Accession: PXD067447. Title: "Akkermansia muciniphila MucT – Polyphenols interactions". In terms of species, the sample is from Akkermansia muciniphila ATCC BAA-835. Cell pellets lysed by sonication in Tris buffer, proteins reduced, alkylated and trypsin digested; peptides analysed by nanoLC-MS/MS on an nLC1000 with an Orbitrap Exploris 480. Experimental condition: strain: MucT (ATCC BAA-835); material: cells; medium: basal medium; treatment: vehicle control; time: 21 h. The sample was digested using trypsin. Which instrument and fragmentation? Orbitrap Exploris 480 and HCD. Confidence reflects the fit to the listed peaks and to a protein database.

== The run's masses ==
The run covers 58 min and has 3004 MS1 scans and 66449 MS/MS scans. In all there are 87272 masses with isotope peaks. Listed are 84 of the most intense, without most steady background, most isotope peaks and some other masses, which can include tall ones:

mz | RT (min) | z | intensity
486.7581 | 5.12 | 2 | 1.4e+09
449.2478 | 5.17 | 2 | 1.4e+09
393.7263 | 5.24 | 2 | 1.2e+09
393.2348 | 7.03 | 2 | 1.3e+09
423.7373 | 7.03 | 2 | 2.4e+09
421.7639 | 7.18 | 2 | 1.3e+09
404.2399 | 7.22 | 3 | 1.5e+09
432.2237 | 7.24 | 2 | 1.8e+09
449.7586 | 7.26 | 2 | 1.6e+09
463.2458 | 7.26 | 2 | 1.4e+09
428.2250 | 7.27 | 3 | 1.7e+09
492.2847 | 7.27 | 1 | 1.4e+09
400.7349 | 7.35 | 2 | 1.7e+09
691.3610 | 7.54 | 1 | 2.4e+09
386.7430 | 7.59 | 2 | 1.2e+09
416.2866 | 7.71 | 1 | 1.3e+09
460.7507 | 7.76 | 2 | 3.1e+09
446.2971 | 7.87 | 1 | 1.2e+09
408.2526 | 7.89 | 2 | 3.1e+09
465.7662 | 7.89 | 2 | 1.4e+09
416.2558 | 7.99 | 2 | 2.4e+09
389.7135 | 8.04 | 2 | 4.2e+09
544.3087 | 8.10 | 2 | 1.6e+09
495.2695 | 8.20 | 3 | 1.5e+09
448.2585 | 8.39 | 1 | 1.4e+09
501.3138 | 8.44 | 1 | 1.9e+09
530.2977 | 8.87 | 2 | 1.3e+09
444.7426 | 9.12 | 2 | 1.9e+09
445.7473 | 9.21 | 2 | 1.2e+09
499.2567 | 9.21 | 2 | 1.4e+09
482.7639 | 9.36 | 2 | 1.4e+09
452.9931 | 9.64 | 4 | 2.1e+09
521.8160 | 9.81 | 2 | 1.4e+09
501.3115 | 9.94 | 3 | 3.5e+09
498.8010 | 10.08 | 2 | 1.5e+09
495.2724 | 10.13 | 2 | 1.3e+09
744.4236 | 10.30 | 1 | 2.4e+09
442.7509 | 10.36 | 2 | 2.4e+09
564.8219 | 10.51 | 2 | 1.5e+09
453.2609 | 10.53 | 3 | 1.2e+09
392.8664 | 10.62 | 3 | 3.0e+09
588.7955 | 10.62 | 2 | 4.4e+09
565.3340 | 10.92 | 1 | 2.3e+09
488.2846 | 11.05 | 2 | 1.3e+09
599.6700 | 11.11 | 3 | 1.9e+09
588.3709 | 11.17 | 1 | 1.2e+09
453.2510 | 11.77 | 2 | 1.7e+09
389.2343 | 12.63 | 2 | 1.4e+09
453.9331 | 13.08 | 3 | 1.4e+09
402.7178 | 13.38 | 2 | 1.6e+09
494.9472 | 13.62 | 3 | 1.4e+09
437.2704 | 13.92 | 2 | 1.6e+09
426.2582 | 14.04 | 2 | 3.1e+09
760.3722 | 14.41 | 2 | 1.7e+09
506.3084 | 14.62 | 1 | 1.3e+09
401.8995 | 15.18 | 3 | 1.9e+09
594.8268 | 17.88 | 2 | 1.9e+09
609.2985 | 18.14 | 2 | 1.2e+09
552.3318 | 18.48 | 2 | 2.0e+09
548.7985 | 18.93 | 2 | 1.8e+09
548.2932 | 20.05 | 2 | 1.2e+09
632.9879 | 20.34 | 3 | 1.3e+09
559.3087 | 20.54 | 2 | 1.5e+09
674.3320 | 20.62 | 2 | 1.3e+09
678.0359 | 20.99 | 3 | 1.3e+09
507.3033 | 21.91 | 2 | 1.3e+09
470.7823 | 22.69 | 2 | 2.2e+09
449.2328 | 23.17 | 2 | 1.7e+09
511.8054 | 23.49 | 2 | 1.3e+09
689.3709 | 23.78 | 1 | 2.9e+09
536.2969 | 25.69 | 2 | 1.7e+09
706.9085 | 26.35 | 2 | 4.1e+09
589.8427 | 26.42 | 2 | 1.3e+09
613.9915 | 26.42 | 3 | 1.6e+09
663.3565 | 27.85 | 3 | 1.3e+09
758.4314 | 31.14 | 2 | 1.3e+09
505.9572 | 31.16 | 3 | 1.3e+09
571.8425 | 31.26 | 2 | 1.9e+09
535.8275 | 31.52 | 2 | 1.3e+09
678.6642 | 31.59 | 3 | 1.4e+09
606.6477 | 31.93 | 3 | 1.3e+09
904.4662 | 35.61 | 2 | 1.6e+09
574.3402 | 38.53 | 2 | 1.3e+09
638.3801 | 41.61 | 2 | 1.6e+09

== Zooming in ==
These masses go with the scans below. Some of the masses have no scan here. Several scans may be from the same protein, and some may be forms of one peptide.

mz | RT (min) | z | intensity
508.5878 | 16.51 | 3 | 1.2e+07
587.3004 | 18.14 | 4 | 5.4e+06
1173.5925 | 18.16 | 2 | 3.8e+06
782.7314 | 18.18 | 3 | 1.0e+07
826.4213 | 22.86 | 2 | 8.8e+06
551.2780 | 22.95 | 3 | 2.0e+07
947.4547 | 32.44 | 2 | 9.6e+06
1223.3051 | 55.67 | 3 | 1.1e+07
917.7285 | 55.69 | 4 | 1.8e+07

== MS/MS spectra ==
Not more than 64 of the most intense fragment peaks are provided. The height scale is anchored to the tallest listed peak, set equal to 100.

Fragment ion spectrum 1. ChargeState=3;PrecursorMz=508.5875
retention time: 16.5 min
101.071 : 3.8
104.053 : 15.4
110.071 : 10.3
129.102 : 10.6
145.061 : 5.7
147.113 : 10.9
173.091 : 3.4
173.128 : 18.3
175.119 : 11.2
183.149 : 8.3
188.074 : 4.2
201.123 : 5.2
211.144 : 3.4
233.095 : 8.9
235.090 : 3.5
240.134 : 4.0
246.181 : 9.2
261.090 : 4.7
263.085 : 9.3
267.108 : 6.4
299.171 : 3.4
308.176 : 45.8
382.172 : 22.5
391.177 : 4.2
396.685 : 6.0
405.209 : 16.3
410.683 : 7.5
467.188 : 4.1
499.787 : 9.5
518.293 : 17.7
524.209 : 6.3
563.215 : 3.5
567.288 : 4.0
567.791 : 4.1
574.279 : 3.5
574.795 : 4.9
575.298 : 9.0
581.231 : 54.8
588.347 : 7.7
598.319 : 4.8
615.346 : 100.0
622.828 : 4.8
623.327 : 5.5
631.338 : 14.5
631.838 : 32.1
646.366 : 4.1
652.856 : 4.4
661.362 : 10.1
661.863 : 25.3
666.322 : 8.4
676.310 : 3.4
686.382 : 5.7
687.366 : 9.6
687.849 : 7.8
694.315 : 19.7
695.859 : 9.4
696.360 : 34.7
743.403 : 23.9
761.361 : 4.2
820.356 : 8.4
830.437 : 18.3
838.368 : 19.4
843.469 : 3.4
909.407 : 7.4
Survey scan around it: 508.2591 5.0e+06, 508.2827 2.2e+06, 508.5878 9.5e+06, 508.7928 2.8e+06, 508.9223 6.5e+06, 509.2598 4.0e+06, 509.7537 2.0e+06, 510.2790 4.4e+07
Peptide call: HEEAGGLSGAPLTER (99%)
Protein: Dihydroorotate dehydrogenase (quinone) (pyrD, B2UNA2)
Fragment annotation:
101.071 : 3.8 = none
104.053 : 15.4 = none
110.071 : 10.3 = imm(H)
129.102 : 10.6 = none
145.061 : 5.7 = internal SG
147.113 : 10.9 = none
173.091 : 3.4 = none
173.128 : 18.3 = internal LS-CO
175.119 : 11.2 = y1
183.149 : 8.3 = internal PL-CO
188.074 : 4.2 = none
201.123 : 5.2 = internal LS
211.144 : 3.4 = internal PL
233.095 : 8.9 = none
235.090 : 3.5 = none
240.134 : 4.0 = none
246.181 : 9.2 = none
261.090 : 4.7 = none
263.085 : 9.3 = none
267.108 : 6.4 = b2
299.171 : 3.4 = y5-H2O++
308.176 : 45.8 = y5++
382.172 : 22.5 = b8-H2O++
391.177 : 4.2 = b8++
396.685 : 6.0 = none
405.209 : 16.3 = y3
410.683 : 7.5 = b9-H2O++
467.188 : 4.1 = b4
499.787 : 9.5 = none
518.293 : 17.7 = y4
524.209 : 6.3 = b5
563.215 : 3.5 = b6-H2O
567.288 : 4.0 = none
567.791 : 4.1 = none
574.279 : 3.5 = none
574.795 : 4.9 = none
575.298 : 9.0 = none
581.231 : 54.8 = b6
588.347 : 7.7 = none
598.319 : 4.8 = y5-NH3
615.346 : 100.0 = y5
622.828 : 4.8 = none
623.327 : 5.5 = none
631.338 : 14.5 = none
631.838 : 32.1 = none
646.366 : 4.1 = none
652.856 : 4.4 = none
661.362 : 10.1 = none
661.863 : 25.3 = none
666.322 : 8.4 = a7
676.310 : 3.4 = b7-H2O
686.382 : 5.7 = y6
687.366 : 9.6 = none
687.849 : 7.8 = none
694.315 : 19.7 = b7
695.859 : 9.4 = none
696.360 : 34.7 = none
743.403 : 23.9 = y7
761.361 : 4.2 = none
820.356 : 8.4 = b9-H2O
830.437 : 18.3 = y8
838.368 : 19.4 = b9
843.469 : 3.4 = none
909.407 : 7.4 = b10

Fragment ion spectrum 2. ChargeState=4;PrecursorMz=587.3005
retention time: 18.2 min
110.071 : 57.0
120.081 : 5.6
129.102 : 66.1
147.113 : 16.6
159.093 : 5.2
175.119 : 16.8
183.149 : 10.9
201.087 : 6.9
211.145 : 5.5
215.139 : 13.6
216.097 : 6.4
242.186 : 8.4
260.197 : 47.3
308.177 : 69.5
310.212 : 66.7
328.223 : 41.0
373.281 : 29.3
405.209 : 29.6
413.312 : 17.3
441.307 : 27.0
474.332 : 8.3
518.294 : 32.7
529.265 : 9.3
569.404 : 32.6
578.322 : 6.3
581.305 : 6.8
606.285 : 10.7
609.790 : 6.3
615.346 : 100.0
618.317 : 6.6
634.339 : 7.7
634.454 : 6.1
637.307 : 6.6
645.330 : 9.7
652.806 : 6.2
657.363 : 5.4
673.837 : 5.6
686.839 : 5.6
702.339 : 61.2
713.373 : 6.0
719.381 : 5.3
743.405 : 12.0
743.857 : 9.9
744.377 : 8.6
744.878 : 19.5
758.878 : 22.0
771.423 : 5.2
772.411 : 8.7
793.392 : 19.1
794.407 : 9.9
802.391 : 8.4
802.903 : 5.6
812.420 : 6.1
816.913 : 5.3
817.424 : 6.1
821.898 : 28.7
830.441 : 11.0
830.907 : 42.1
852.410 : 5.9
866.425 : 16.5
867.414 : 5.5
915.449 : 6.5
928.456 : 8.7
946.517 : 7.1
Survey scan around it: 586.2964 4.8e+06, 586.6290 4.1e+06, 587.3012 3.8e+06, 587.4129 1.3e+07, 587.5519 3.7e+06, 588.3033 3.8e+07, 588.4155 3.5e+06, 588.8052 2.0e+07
Against scan 1, this peptide measures about 822.43 Da heavier. The peaks in common include that scan's y1, y3, y4, y5, y5++, y7 and y8. Moved by the same mass, divided by the ion's charge: that scan's b8++ to 802.391 (b16++ here).
Peptide call: VGVEANPRHEEAGGLSGAPLTER (90%)
Protein: Dihydroorotate dehydrogenase (quinone) (pyrD, B2UNA2)
Fragment annotation:
110.071 : 57.0 = imm(H)
120.081 : 5.6 = none
129.102 : 66.1 = a2
147.113 : 16.6 = none
159.093 : 5.2 = none
175.119 : 16.8 = y1
183.149 : 10.9 = internal PL-CO
201.087 : 6.9 = internal EA
211.145 : 5.5 = internal PL
215.139 : 13.6 = internal LT
216.097 : 6.4 = internal SGA
242.186 : 8.4 = none
260.197 : 47.3 = none
308.177 : 69.5 = y5++
310.212 : 66.7 = none
328.223 : 41.0 = none
373.281 : 29.3 = none
405.209 : 29.6 = y3
413.312 : 17.3 = none
441.307 : 27.0 = none
474.332 : 8.3 = none
518.294 : 32.7 = y4
529.265 : 9.3 = none
569.404 : 32.6 = none
578.322 : 6.3 = none
581.305 : 6.8 = none
606.285 : 10.7 = none
609.790 : 6.3 = none
615.346 : 100.0 = y5
618.317 : 6.6 = none
634.339 : 7.7 = none
634.454 : 6.1 = none
637.307 : 6.6 = none
645.330 : 9.7 = none
652.806 : 6.2 = none
657.363 : 5.4 = none
673.837 : 5.6 = none
686.839 : 5.6 = none
702.339 : 61.2 = b14++
713.373 : 6.0 = none
719.381 : 5.3 = none
743.405 : 12.0 = y7
743.857 : 9.9 = none
744.377 : 8.6 = none
744.878 : 19.5 = none
758.878 : 22.0 = b15++
771.423 : 5.2 = none
772.411 : 8.7 = none
793.392 : 19.1 = b16-H2O++
794.407 : 9.9 = none
802.391 : 8.4 = b16++
802.903 : 5.6 = none
812.420 : 6.1 = y8-H2O
816.913 : 5.3 = none
817.424 : 6.1 = none
821.898 : 28.7 = b17-H2O++
830.441 : 11.0 = y8
830.907 : 42.1 = b17++
852.410 : 5.9 = none
866.425 : 16.5 = b18++
867.414 : 5.5 = none
915.449 : 6.5 = none
928.456 : 8.7 = none
946.517 : 7.1 = none

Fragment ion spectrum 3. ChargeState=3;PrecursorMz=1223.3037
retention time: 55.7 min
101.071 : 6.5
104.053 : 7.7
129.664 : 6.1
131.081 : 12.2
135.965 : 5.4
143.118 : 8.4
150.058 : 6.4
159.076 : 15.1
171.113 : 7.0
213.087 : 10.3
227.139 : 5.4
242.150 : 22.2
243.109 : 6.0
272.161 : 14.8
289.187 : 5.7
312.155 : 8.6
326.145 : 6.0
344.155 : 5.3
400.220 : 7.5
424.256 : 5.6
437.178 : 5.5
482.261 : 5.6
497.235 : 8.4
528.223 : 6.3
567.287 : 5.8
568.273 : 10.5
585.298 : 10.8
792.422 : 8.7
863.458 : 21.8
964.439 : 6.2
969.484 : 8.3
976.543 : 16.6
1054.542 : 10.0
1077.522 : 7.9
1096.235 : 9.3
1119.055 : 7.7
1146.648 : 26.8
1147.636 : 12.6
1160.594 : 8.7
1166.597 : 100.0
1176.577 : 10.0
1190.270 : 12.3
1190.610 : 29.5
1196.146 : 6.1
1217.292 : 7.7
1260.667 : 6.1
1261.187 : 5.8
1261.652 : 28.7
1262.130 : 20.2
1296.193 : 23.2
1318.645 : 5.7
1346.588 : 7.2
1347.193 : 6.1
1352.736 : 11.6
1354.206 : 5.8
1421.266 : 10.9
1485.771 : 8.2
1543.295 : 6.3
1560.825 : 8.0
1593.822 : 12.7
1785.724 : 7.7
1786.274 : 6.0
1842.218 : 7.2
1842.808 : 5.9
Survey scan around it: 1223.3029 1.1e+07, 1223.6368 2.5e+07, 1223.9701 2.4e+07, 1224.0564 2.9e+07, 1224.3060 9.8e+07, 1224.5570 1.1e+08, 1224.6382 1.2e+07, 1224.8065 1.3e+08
Peptide call: VAPDVTDEHIAELSRVFLDEGLDGLIATNTTLSR (90%)
Protein: Dihydroorotate dehydrogenase (quinone) (pyrD, B2UNA2)
Fragment annotation:
101.071 : 6.5 = none
104.053 : 7.7 = none
129.664 : 6.1 = none
131.081 : 12.2 = none
135.965 : 5.4 = none
143.118 : 8.4 = a2
150.058 : 6.4 = none
159.076 : 15.1 = none
171.113 : 7.0 = b2
213.087 : 10.3 = none
227.139 : 5.4 = none
242.150 : 22.2 = none
243.109 : 6.0 = none
272.161 : 14.8 = none
289.187 : 5.7 = none
312.155 : 8.6 = internal PDV
326.145 : 6.0 = none
344.155 : 5.3 = none
400.220 : 7.5 = internal IATN
424.256 : 5.6 = none
437.178 : 5.5 = none
482.261 : 5.6 = b5
497.235 : 8.4 = none
528.223 : 6.3 = none
567.287 : 5.8 = none
568.273 : 10.5 = none
585.298 : 10.8 = none
792.422 : 8.7 = y7
863.458 : 21.8 = y8
964.439 : 6.2 = b9
969.484 : 8.3 = none
976.543 : 16.6 = y9
1054.542 : 10.0 = b19++
1077.522 : 7.9 = b10
1096.235 : 9.3 = none
1119.055 : 7.7 = b20++
1146.648 : 26.8 = y11
1147.636 : 12.6 = none
1160.594 : 8.7 = none
1166.597 : 100.0 = y32+++
1176.577 : 10.0 = none
1190.270 : 12.3 = y33+++
1190.610 : 29.5 = y33+++ M+1
1196.146 : 6.1 = y22++
1217.292 : 7.7 = parent-H2O+++
1260.667 : 6.1 = y23++
1261.187 : 5.8 = none
1261.652 : 28.7 = none
1262.130 : 20.2 = none
1296.193 : 23.2 = y24++
1318.645 : 5.7 = none
1346.588 : 7.2 = none
1347.193 : 6.1 = none
1352.736 : 11.6 = y25++
1354.206 : 5.8 = none
1421.266 : 10.9 = y26++
1485.771 : 8.2 = y27++
1543.295 : 6.3 = y28++
1560.825 : 8.0 = y15
1593.822 : 12.7 = y29++
1785.724 : 7.7 = none
1786.274 : 6.0 = none
1842.218 : 7.2 = none
1842.808 : 5.9 = none

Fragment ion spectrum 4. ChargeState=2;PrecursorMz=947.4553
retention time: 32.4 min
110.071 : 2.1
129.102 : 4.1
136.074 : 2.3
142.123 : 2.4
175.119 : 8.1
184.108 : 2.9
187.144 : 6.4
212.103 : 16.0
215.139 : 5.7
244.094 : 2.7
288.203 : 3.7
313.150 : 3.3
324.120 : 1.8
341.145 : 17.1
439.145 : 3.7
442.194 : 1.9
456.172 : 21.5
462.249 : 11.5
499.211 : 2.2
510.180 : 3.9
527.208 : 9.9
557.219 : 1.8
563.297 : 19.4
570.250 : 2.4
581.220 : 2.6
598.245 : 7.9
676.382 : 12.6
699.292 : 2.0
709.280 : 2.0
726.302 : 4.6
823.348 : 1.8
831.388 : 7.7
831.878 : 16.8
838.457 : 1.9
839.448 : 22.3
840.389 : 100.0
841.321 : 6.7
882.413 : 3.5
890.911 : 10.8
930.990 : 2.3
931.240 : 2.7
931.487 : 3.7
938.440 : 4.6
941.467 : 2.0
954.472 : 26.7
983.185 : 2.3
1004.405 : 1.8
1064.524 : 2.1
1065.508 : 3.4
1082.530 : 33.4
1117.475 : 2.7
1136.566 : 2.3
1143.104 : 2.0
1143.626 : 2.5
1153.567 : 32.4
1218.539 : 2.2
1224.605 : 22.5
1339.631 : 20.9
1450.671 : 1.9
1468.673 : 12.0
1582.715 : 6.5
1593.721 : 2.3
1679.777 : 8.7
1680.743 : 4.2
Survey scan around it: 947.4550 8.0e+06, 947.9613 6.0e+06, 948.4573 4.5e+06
Peptide call: ITPNEDAAQDYLTC(pam)LR (90%)
Protein: Dihydroorotate dehydrogenase (quinone) (pyrD, B2UNA2)
Fragment annotation:
110.071 : 2.1 = none
129.102 : 4.1 = none
136.074 : 2.3 = imm(Y)
142.123 : 2.4 = none
175.119 : 8.1 = y1
184.108 : 2.9 = internal PN-CO
187.144 : 6.4 = a2
212.103 : 16.0 = internal PN
215.139 : 5.7 = b2
244.094 : 2.7 = internal NE
288.203 : 3.7 = y2
313.150 : 3.3 = internal TPN
324.120 : 1.8 = none
341.145 : 17.1 = internal PNE
439.145 : 3.7 = none
442.194 : 1.9 = internal TPNE
456.172 : 21.5 = internal PNED
462.249 : 11.5 = y3
499.211 : 2.2 = none
510.180 : 3.9 = none
527.208 : 9.9 = internal PNEDA
557.219 : 1.8 = none
563.297 : 19.4 = y4
570.250 : 2.4 = none
581.220 : 2.6 = none
598.245 : 7.9 = internal PNEDAA
676.382 : 12.6 = y5
699.292 : 2.0 = none
709.280 : 2.0 = none
726.302 : 4.6 = none
823.348 : 1.8 = none
831.388 : 7.7 = y14-H2O++
831.878 : 16.8 = y14-NH3++
838.457 : 1.9 = none
839.448 : 22.3 = y6
840.389 : 100.0 = y14++
841.321 : 6.7 = none
882.413 : 3.5 = none
890.911 : 10.8 = y15++
930.990 : 2.3 = none
931.240 : 2.7 = none
931.487 : 3.7 = none
938.440 : 4.6 = none
941.467 : 2.0 = none
954.472 : 26.7 = y7
983.185 : 2.3 = none
1004.405 : 1.8 = none
1064.524 : 2.1 = y8-H2O
1065.508 : 3.4 = y8-NH3
1082.530 : 33.4 = y8
1117.475 : 2.7 = none
1136.566 : 2.3 = none
1143.104 : 2.0 = none
1143.626 : 2.5 = none
1153.567 : 32.4 = y9
1218.539 : 2.2 = none
1224.605 : 22.5 = y10
1339.631 : 20.9 = y11
1450.671 : 1.9 = y12-H2O
1468.673 : 12.0 = y12
1582.715 : 6.5 = y13
1593.721 : 2.3 = none
1679.777 : 8.7 = y14
1680.743 : 4.2 = none

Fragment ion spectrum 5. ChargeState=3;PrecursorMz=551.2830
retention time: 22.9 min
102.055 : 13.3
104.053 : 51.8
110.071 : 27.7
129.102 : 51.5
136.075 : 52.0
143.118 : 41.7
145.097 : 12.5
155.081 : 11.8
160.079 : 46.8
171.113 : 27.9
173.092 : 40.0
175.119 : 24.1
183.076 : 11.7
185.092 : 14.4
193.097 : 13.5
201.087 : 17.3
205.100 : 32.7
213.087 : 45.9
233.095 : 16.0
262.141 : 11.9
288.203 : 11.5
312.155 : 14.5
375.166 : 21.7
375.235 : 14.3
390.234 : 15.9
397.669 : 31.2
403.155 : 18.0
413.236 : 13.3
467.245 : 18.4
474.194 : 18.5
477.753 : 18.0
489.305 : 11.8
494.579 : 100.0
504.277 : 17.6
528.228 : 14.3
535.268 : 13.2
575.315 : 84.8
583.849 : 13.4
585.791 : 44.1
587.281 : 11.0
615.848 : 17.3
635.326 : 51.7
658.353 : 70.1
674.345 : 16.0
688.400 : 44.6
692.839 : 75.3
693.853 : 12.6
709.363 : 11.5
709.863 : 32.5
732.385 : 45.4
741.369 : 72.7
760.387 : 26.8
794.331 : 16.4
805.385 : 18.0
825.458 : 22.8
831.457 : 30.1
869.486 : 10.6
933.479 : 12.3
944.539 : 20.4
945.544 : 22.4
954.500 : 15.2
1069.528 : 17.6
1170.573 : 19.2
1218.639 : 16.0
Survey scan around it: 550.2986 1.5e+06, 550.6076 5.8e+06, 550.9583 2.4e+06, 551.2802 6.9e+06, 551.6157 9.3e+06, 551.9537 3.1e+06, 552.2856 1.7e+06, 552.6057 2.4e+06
Compared with scan 3, this peptide measures about 2016.06 Da lighter. Shared peaks include that scan's b2. Shifted by that mass, divided by the ion's charge: that scan's y26++ to 413.236 (y7++ here), y27++ to 477.753 (y8++ here), y28++ to 535.268 (y9++ here), y29++ to 585.791 (y10++ here), y32+++ to 494.579 (y13+++ here).
Peptide call: VAPDVTDEHIAELSR (99%)
Protein: Dihydroorotate dehydrogenase (quinone) (pyrD, B2UNA2)
Fragment annotation:
102.055 : 13.3 = imm(E)
104.053 : 51.8 = none
110.071 : 27.7 = imm(H)
129.102 : 51.5 = none
136.075 : 52.0 = none
143.118 : 41.7 = a2
145.097 : 12.5 = none
155.081 : 11.8 = none
160.079 : 46.8 = none
171.113 : 27.9 = b2
173.092 : 40.0 = none
175.119 : 24.1 = y1
183.076 : 11.7 = none
185.092 : 14.4 = none
193.097 : 13.5 = none
201.087 : 17.3 = none
205.100 : 32.7 = none
213.087 : 45.9 = none
233.095 : 16.0 = none
262.141 : 11.9 = none
288.203 : 11.5 = none
312.155 : 14.5 = internal PDV
375.166 : 21.7 = none
375.235 : 14.3 = y3
390.234 : 15.9 = none
397.669 : 31.2 = none
403.155 : 18.0 = none
413.236 : 13.3 = y7++
467.245 : 18.4 = none
474.194 : 18.5 = none
477.753 : 18.0 = y8++
489.305 : 11.8 = none
494.579 : 100.0 = y13+++
504.277 : 17.6 = y4
528.228 : 14.3 = internal PDVTD
535.268 : 13.2 = y9++
575.315 : 84.8 = y5
583.849 : 13.4 = none
585.791 : 44.1 = y10++
587.281 : 11.0 = none
615.848 : 17.3 = none
635.326 : 51.7 = y11++
658.353 : 70.1 = none
674.345 : 16.0 = none
688.400 : 44.6 = y6
692.839 : 75.3 = y12++
693.853 : 12.6 = none
709.363 : 11.5 = none
709.863 : 32.5 = none
732.385 : 45.4 = none
741.369 : 72.7 = y13++
760.387 : 26.8 = none
794.331 : 16.4 = none
805.385 : 18.0 = none
825.458 : 22.8 = y7
831.457 : 30.1 = none
869.486 : 10.6 = none
933.479 : 12.3 = none
944.539 : 20.4 = none
945.544 : 22.4 = none
954.500 : 15.2 = y8
1069.528 : 17.6 = y9
1170.573 : 19.2 = y10
1218.639 : 16.0 = none
Probably mixed in: MTAEDSALVNEVKDK [z=3] - b2 233.095, y2 262.141, y3 390.234, y4 489.305, y6 732.385, y7 831.457, y8 944.539

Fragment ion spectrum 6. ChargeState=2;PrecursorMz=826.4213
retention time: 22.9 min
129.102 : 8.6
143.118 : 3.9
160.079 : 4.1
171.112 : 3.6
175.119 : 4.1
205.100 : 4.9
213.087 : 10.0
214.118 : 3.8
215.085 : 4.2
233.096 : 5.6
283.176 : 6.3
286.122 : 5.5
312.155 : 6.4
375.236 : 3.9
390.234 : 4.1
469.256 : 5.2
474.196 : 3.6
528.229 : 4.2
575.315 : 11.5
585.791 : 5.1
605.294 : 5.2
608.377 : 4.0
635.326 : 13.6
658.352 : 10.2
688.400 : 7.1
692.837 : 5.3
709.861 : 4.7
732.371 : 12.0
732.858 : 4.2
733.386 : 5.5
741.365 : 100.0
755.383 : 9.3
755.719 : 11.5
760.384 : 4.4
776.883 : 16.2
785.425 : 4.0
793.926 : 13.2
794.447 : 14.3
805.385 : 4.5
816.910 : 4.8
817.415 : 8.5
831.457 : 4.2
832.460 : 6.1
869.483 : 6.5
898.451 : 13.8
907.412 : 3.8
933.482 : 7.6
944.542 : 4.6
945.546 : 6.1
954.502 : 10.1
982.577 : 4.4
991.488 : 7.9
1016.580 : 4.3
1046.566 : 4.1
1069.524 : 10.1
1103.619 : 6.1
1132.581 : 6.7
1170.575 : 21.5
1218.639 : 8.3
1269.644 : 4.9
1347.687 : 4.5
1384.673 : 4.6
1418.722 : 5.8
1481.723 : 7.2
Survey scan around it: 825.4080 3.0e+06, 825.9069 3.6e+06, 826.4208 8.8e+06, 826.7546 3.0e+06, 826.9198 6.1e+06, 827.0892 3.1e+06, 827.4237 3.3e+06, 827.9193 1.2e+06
The same neutral mass as scan 5, in a different charge state and at about the same time. Shared peaks include scan 5's y6, y8, y9, y10, y10++, y11++, y12++ and y13++.
Peptide call: VAPDVTDEHIAELSR (99%)
Protein: Dihydroorotate dehydrogenase (quinone) (pyrD, B2UNA2)
Fragment annotation:
129.102 : 8.6 = none
143.118 : 3.9 = a2
160.079 : 4.1 = none
171.112 : 3.6 = b2
175.119 : 4.1 = y1
205.100 : 4.9 = none
213.087 : 10.0 = internal PD
214.118 : 3.8 = none
215.085 : 4.2 = none
233.096 : 5.6 = none
283.176 : 6.3 = none
286.122 : 5.5 = none
312.155 : 6.4 = internal PDV
375.236 : 3.9 = y3
390.234 : 4.1 = none
469.256 : 5.2 = none
474.196 : 3.6 = none
528.229 : 4.2 = internal PDVTD
575.315 : 11.5 = y5
585.791 : 5.1 = y10++
605.294 : 5.2 = none
608.377 : 4.0 = none
635.326 : 13.6 = y11++
658.352 : 10.2 = none
688.400 : 7.1 = y6
692.837 : 5.3 = y12++
709.861 : 4.7 = none
732.371 : 12.0 = none
732.858 : 4.2 = y13-NH3++
733.386 : 5.5 = none
741.365 : 100.0 = y13++
755.383 : 9.3 = none
755.719 : 11.5 = none
760.384 : 4.4 = none
776.883 : 16.2 = y14++
785.425 : 4.0 = none
793.926 : 13.2 = none
794.447 : 14.3 = none
805.385 : 4.5 = none
816.910 : 4.8 = none
817.415 : 8.5 = parent-H2O++
831.457 : 4.2 = none
832.460 : 6.1 = none
869.483 : 6.5 = none
898.451 : 13.8 = none
907.412 : 3.8 = none
933.482 : 7.6 = none
944.542 : 4.6 = none
945.546 : 6.1 = none
954.502 : 10.1 = y8
982.577 : 4.4 = none
991.488 : 7.9 = none
1016.580 : 4.3 = none
1046.566 : 4.1 = none
1069.524 : 10.1 = y9
1103.619 : 6.1 = none
1132.581 : 6.7 = none
1170.575 : 21.5 = y10
1218.639 : 8.3 = none
1269.644 : 4.9 = y11
1347.687 : 4.5 = none
1384.673 : 4.6 = y12
1418.722 : 5.8 = none
1481.723 : 7.2 = y13

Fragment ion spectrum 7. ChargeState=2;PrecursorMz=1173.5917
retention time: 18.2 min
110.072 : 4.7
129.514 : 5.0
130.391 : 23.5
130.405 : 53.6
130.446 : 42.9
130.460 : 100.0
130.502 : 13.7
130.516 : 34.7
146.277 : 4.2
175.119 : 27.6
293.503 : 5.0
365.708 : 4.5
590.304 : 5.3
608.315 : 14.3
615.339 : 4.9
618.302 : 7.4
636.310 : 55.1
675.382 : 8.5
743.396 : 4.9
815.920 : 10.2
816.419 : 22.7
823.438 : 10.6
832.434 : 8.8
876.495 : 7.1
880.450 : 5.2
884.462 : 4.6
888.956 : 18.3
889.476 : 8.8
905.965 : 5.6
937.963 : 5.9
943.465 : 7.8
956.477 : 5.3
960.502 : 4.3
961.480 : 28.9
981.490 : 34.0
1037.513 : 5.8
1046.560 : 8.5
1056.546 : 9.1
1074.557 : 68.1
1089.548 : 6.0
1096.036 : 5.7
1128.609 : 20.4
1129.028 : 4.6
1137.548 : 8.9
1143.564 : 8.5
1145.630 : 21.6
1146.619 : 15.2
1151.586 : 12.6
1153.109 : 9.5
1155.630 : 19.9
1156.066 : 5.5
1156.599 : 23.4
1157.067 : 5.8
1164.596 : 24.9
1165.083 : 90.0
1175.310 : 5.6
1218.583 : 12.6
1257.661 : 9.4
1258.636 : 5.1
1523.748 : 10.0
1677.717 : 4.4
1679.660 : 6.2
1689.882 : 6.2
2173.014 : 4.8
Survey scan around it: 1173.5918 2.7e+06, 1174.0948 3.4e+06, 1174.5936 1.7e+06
Same neutral mass as scan 2, in a different charge state and at about the same time. The peaks in common include that scan's y1, y5 and y7.
Peptide call: VGVEANPRHEEAGGLSGAPLTER (90%)
Protein: Dihydroorotate dehydrogenase (quinone) (pyrD, B2UNA2)
Fragment annotation:
110.072 : 4.7 = imm(H)
129.514 : 5.0 = none
130.391 : 23.5 = none
130.405 : 53.6 = none
130.446 : 42.9 = none
130.460 : 100.0 = none
130.502 : 13.7 = none
130.516 : 34.7 = none
146.277 : 4.2 = none
175.119 : 27.6 = y1
293.503 : 5.0 = none
365.708 : 4.5 = none
590.304 : 5.3 = none
608.315 : 14.3 = none
615.339 : 4.9 = y5
618.302 : 7.4 = none
636.310 : 55.1 = b12-H2O++
675.382 : 8.5 = none
743.396 : 4.9 = y7
815.920 : 10.2 = none
816.419 : 22.7 = none
823.438 : 10.6 = b8
832.434 : 8.8 = none
876.495 : 7.1 = none
880.450 : 5.2 = y17-NH3++
884.462 : 4.6 = none
888.956 : 18.3 = y17++
889.476 : 8.8 = none
905.965 : 5.6 = none
937.963 : 5.9 = none
943.465 : 7.8 = b9-NH3
956.477 : 5.3 = none
960.502 : 4.3 = b9
961.480 : 28.9 = none
981.490 : 34.0 = y19++
1037.513 : 5.8 = y20-NH3++
1046.560 : 8.5 = none
1056.546 : 9.1 = none
1074.557 : 68.1 = none
1089.548 : 6.0 = b10
1096.036 : 5.7 = none
1128.609 : 20.4 = y12
1129.028 : 4.6 = none
1137.548 : 8.9 = none
1143.564 : 8.5 = none
1145.630 : 21.6 = none
1146.619 : 15.2 = none
1151.586 : 12.6 = none
1153.109 : 9.5 = none
1155.630 : 19.9 = none
1156.066 : 5.5 = none
1156.599 : 23.4 = none
1157.067 : 5.8 = none
1164.596 : 24.9 = parent-H2O++
1165.083 : 90.0 = parent-NH3++
1175.310 : 5.6 = none
1218.583 : 12.6 = b11
1257.661 : 9.4 = y13
1258.636 : 5.1 = none
1523.748 : 10.0 = y15
1677.717 : 4.4 = none
1679.660 : 6.2 = none
1689.882 : 6.2 = none
2173.014 : 4.8 = none

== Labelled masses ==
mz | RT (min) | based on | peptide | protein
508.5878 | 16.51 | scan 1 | HEEAGGLSGAPLTER | pyrD
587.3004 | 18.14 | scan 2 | VGVEANPRHEEAGGLSGAPLTER | pyrD
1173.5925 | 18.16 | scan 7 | VGVEANPRHEEAGGLSGAPLTER | pyrD
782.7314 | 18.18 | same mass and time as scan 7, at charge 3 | VGVEANPRHEEAGGLSGAPLTER | pyrD
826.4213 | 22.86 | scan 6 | VAPDVTDEHIAELSR | pyrD
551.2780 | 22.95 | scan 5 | VAPDVTDEHIAELSR | pyrD
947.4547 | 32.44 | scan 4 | ITPNEDAAQDYLTC(pam)LR | pyrD
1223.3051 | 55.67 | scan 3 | VAPDVTDEHIAELSRVFLDEGLDGLIATNTTLSR | pyrD
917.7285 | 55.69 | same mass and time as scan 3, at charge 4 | VAPDVTDEHIAELSRVFLDEGLDGLIATNTTLSR | pyrD

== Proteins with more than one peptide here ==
- Scans 1, 2, 3, 4, 5, 6 and 7: 5 peptides of Dihydroorotate dehydrogenase (quinone) (pyrD, B2UNA2). These scans cover residues 149-164 and 222-278 of its 348 residues.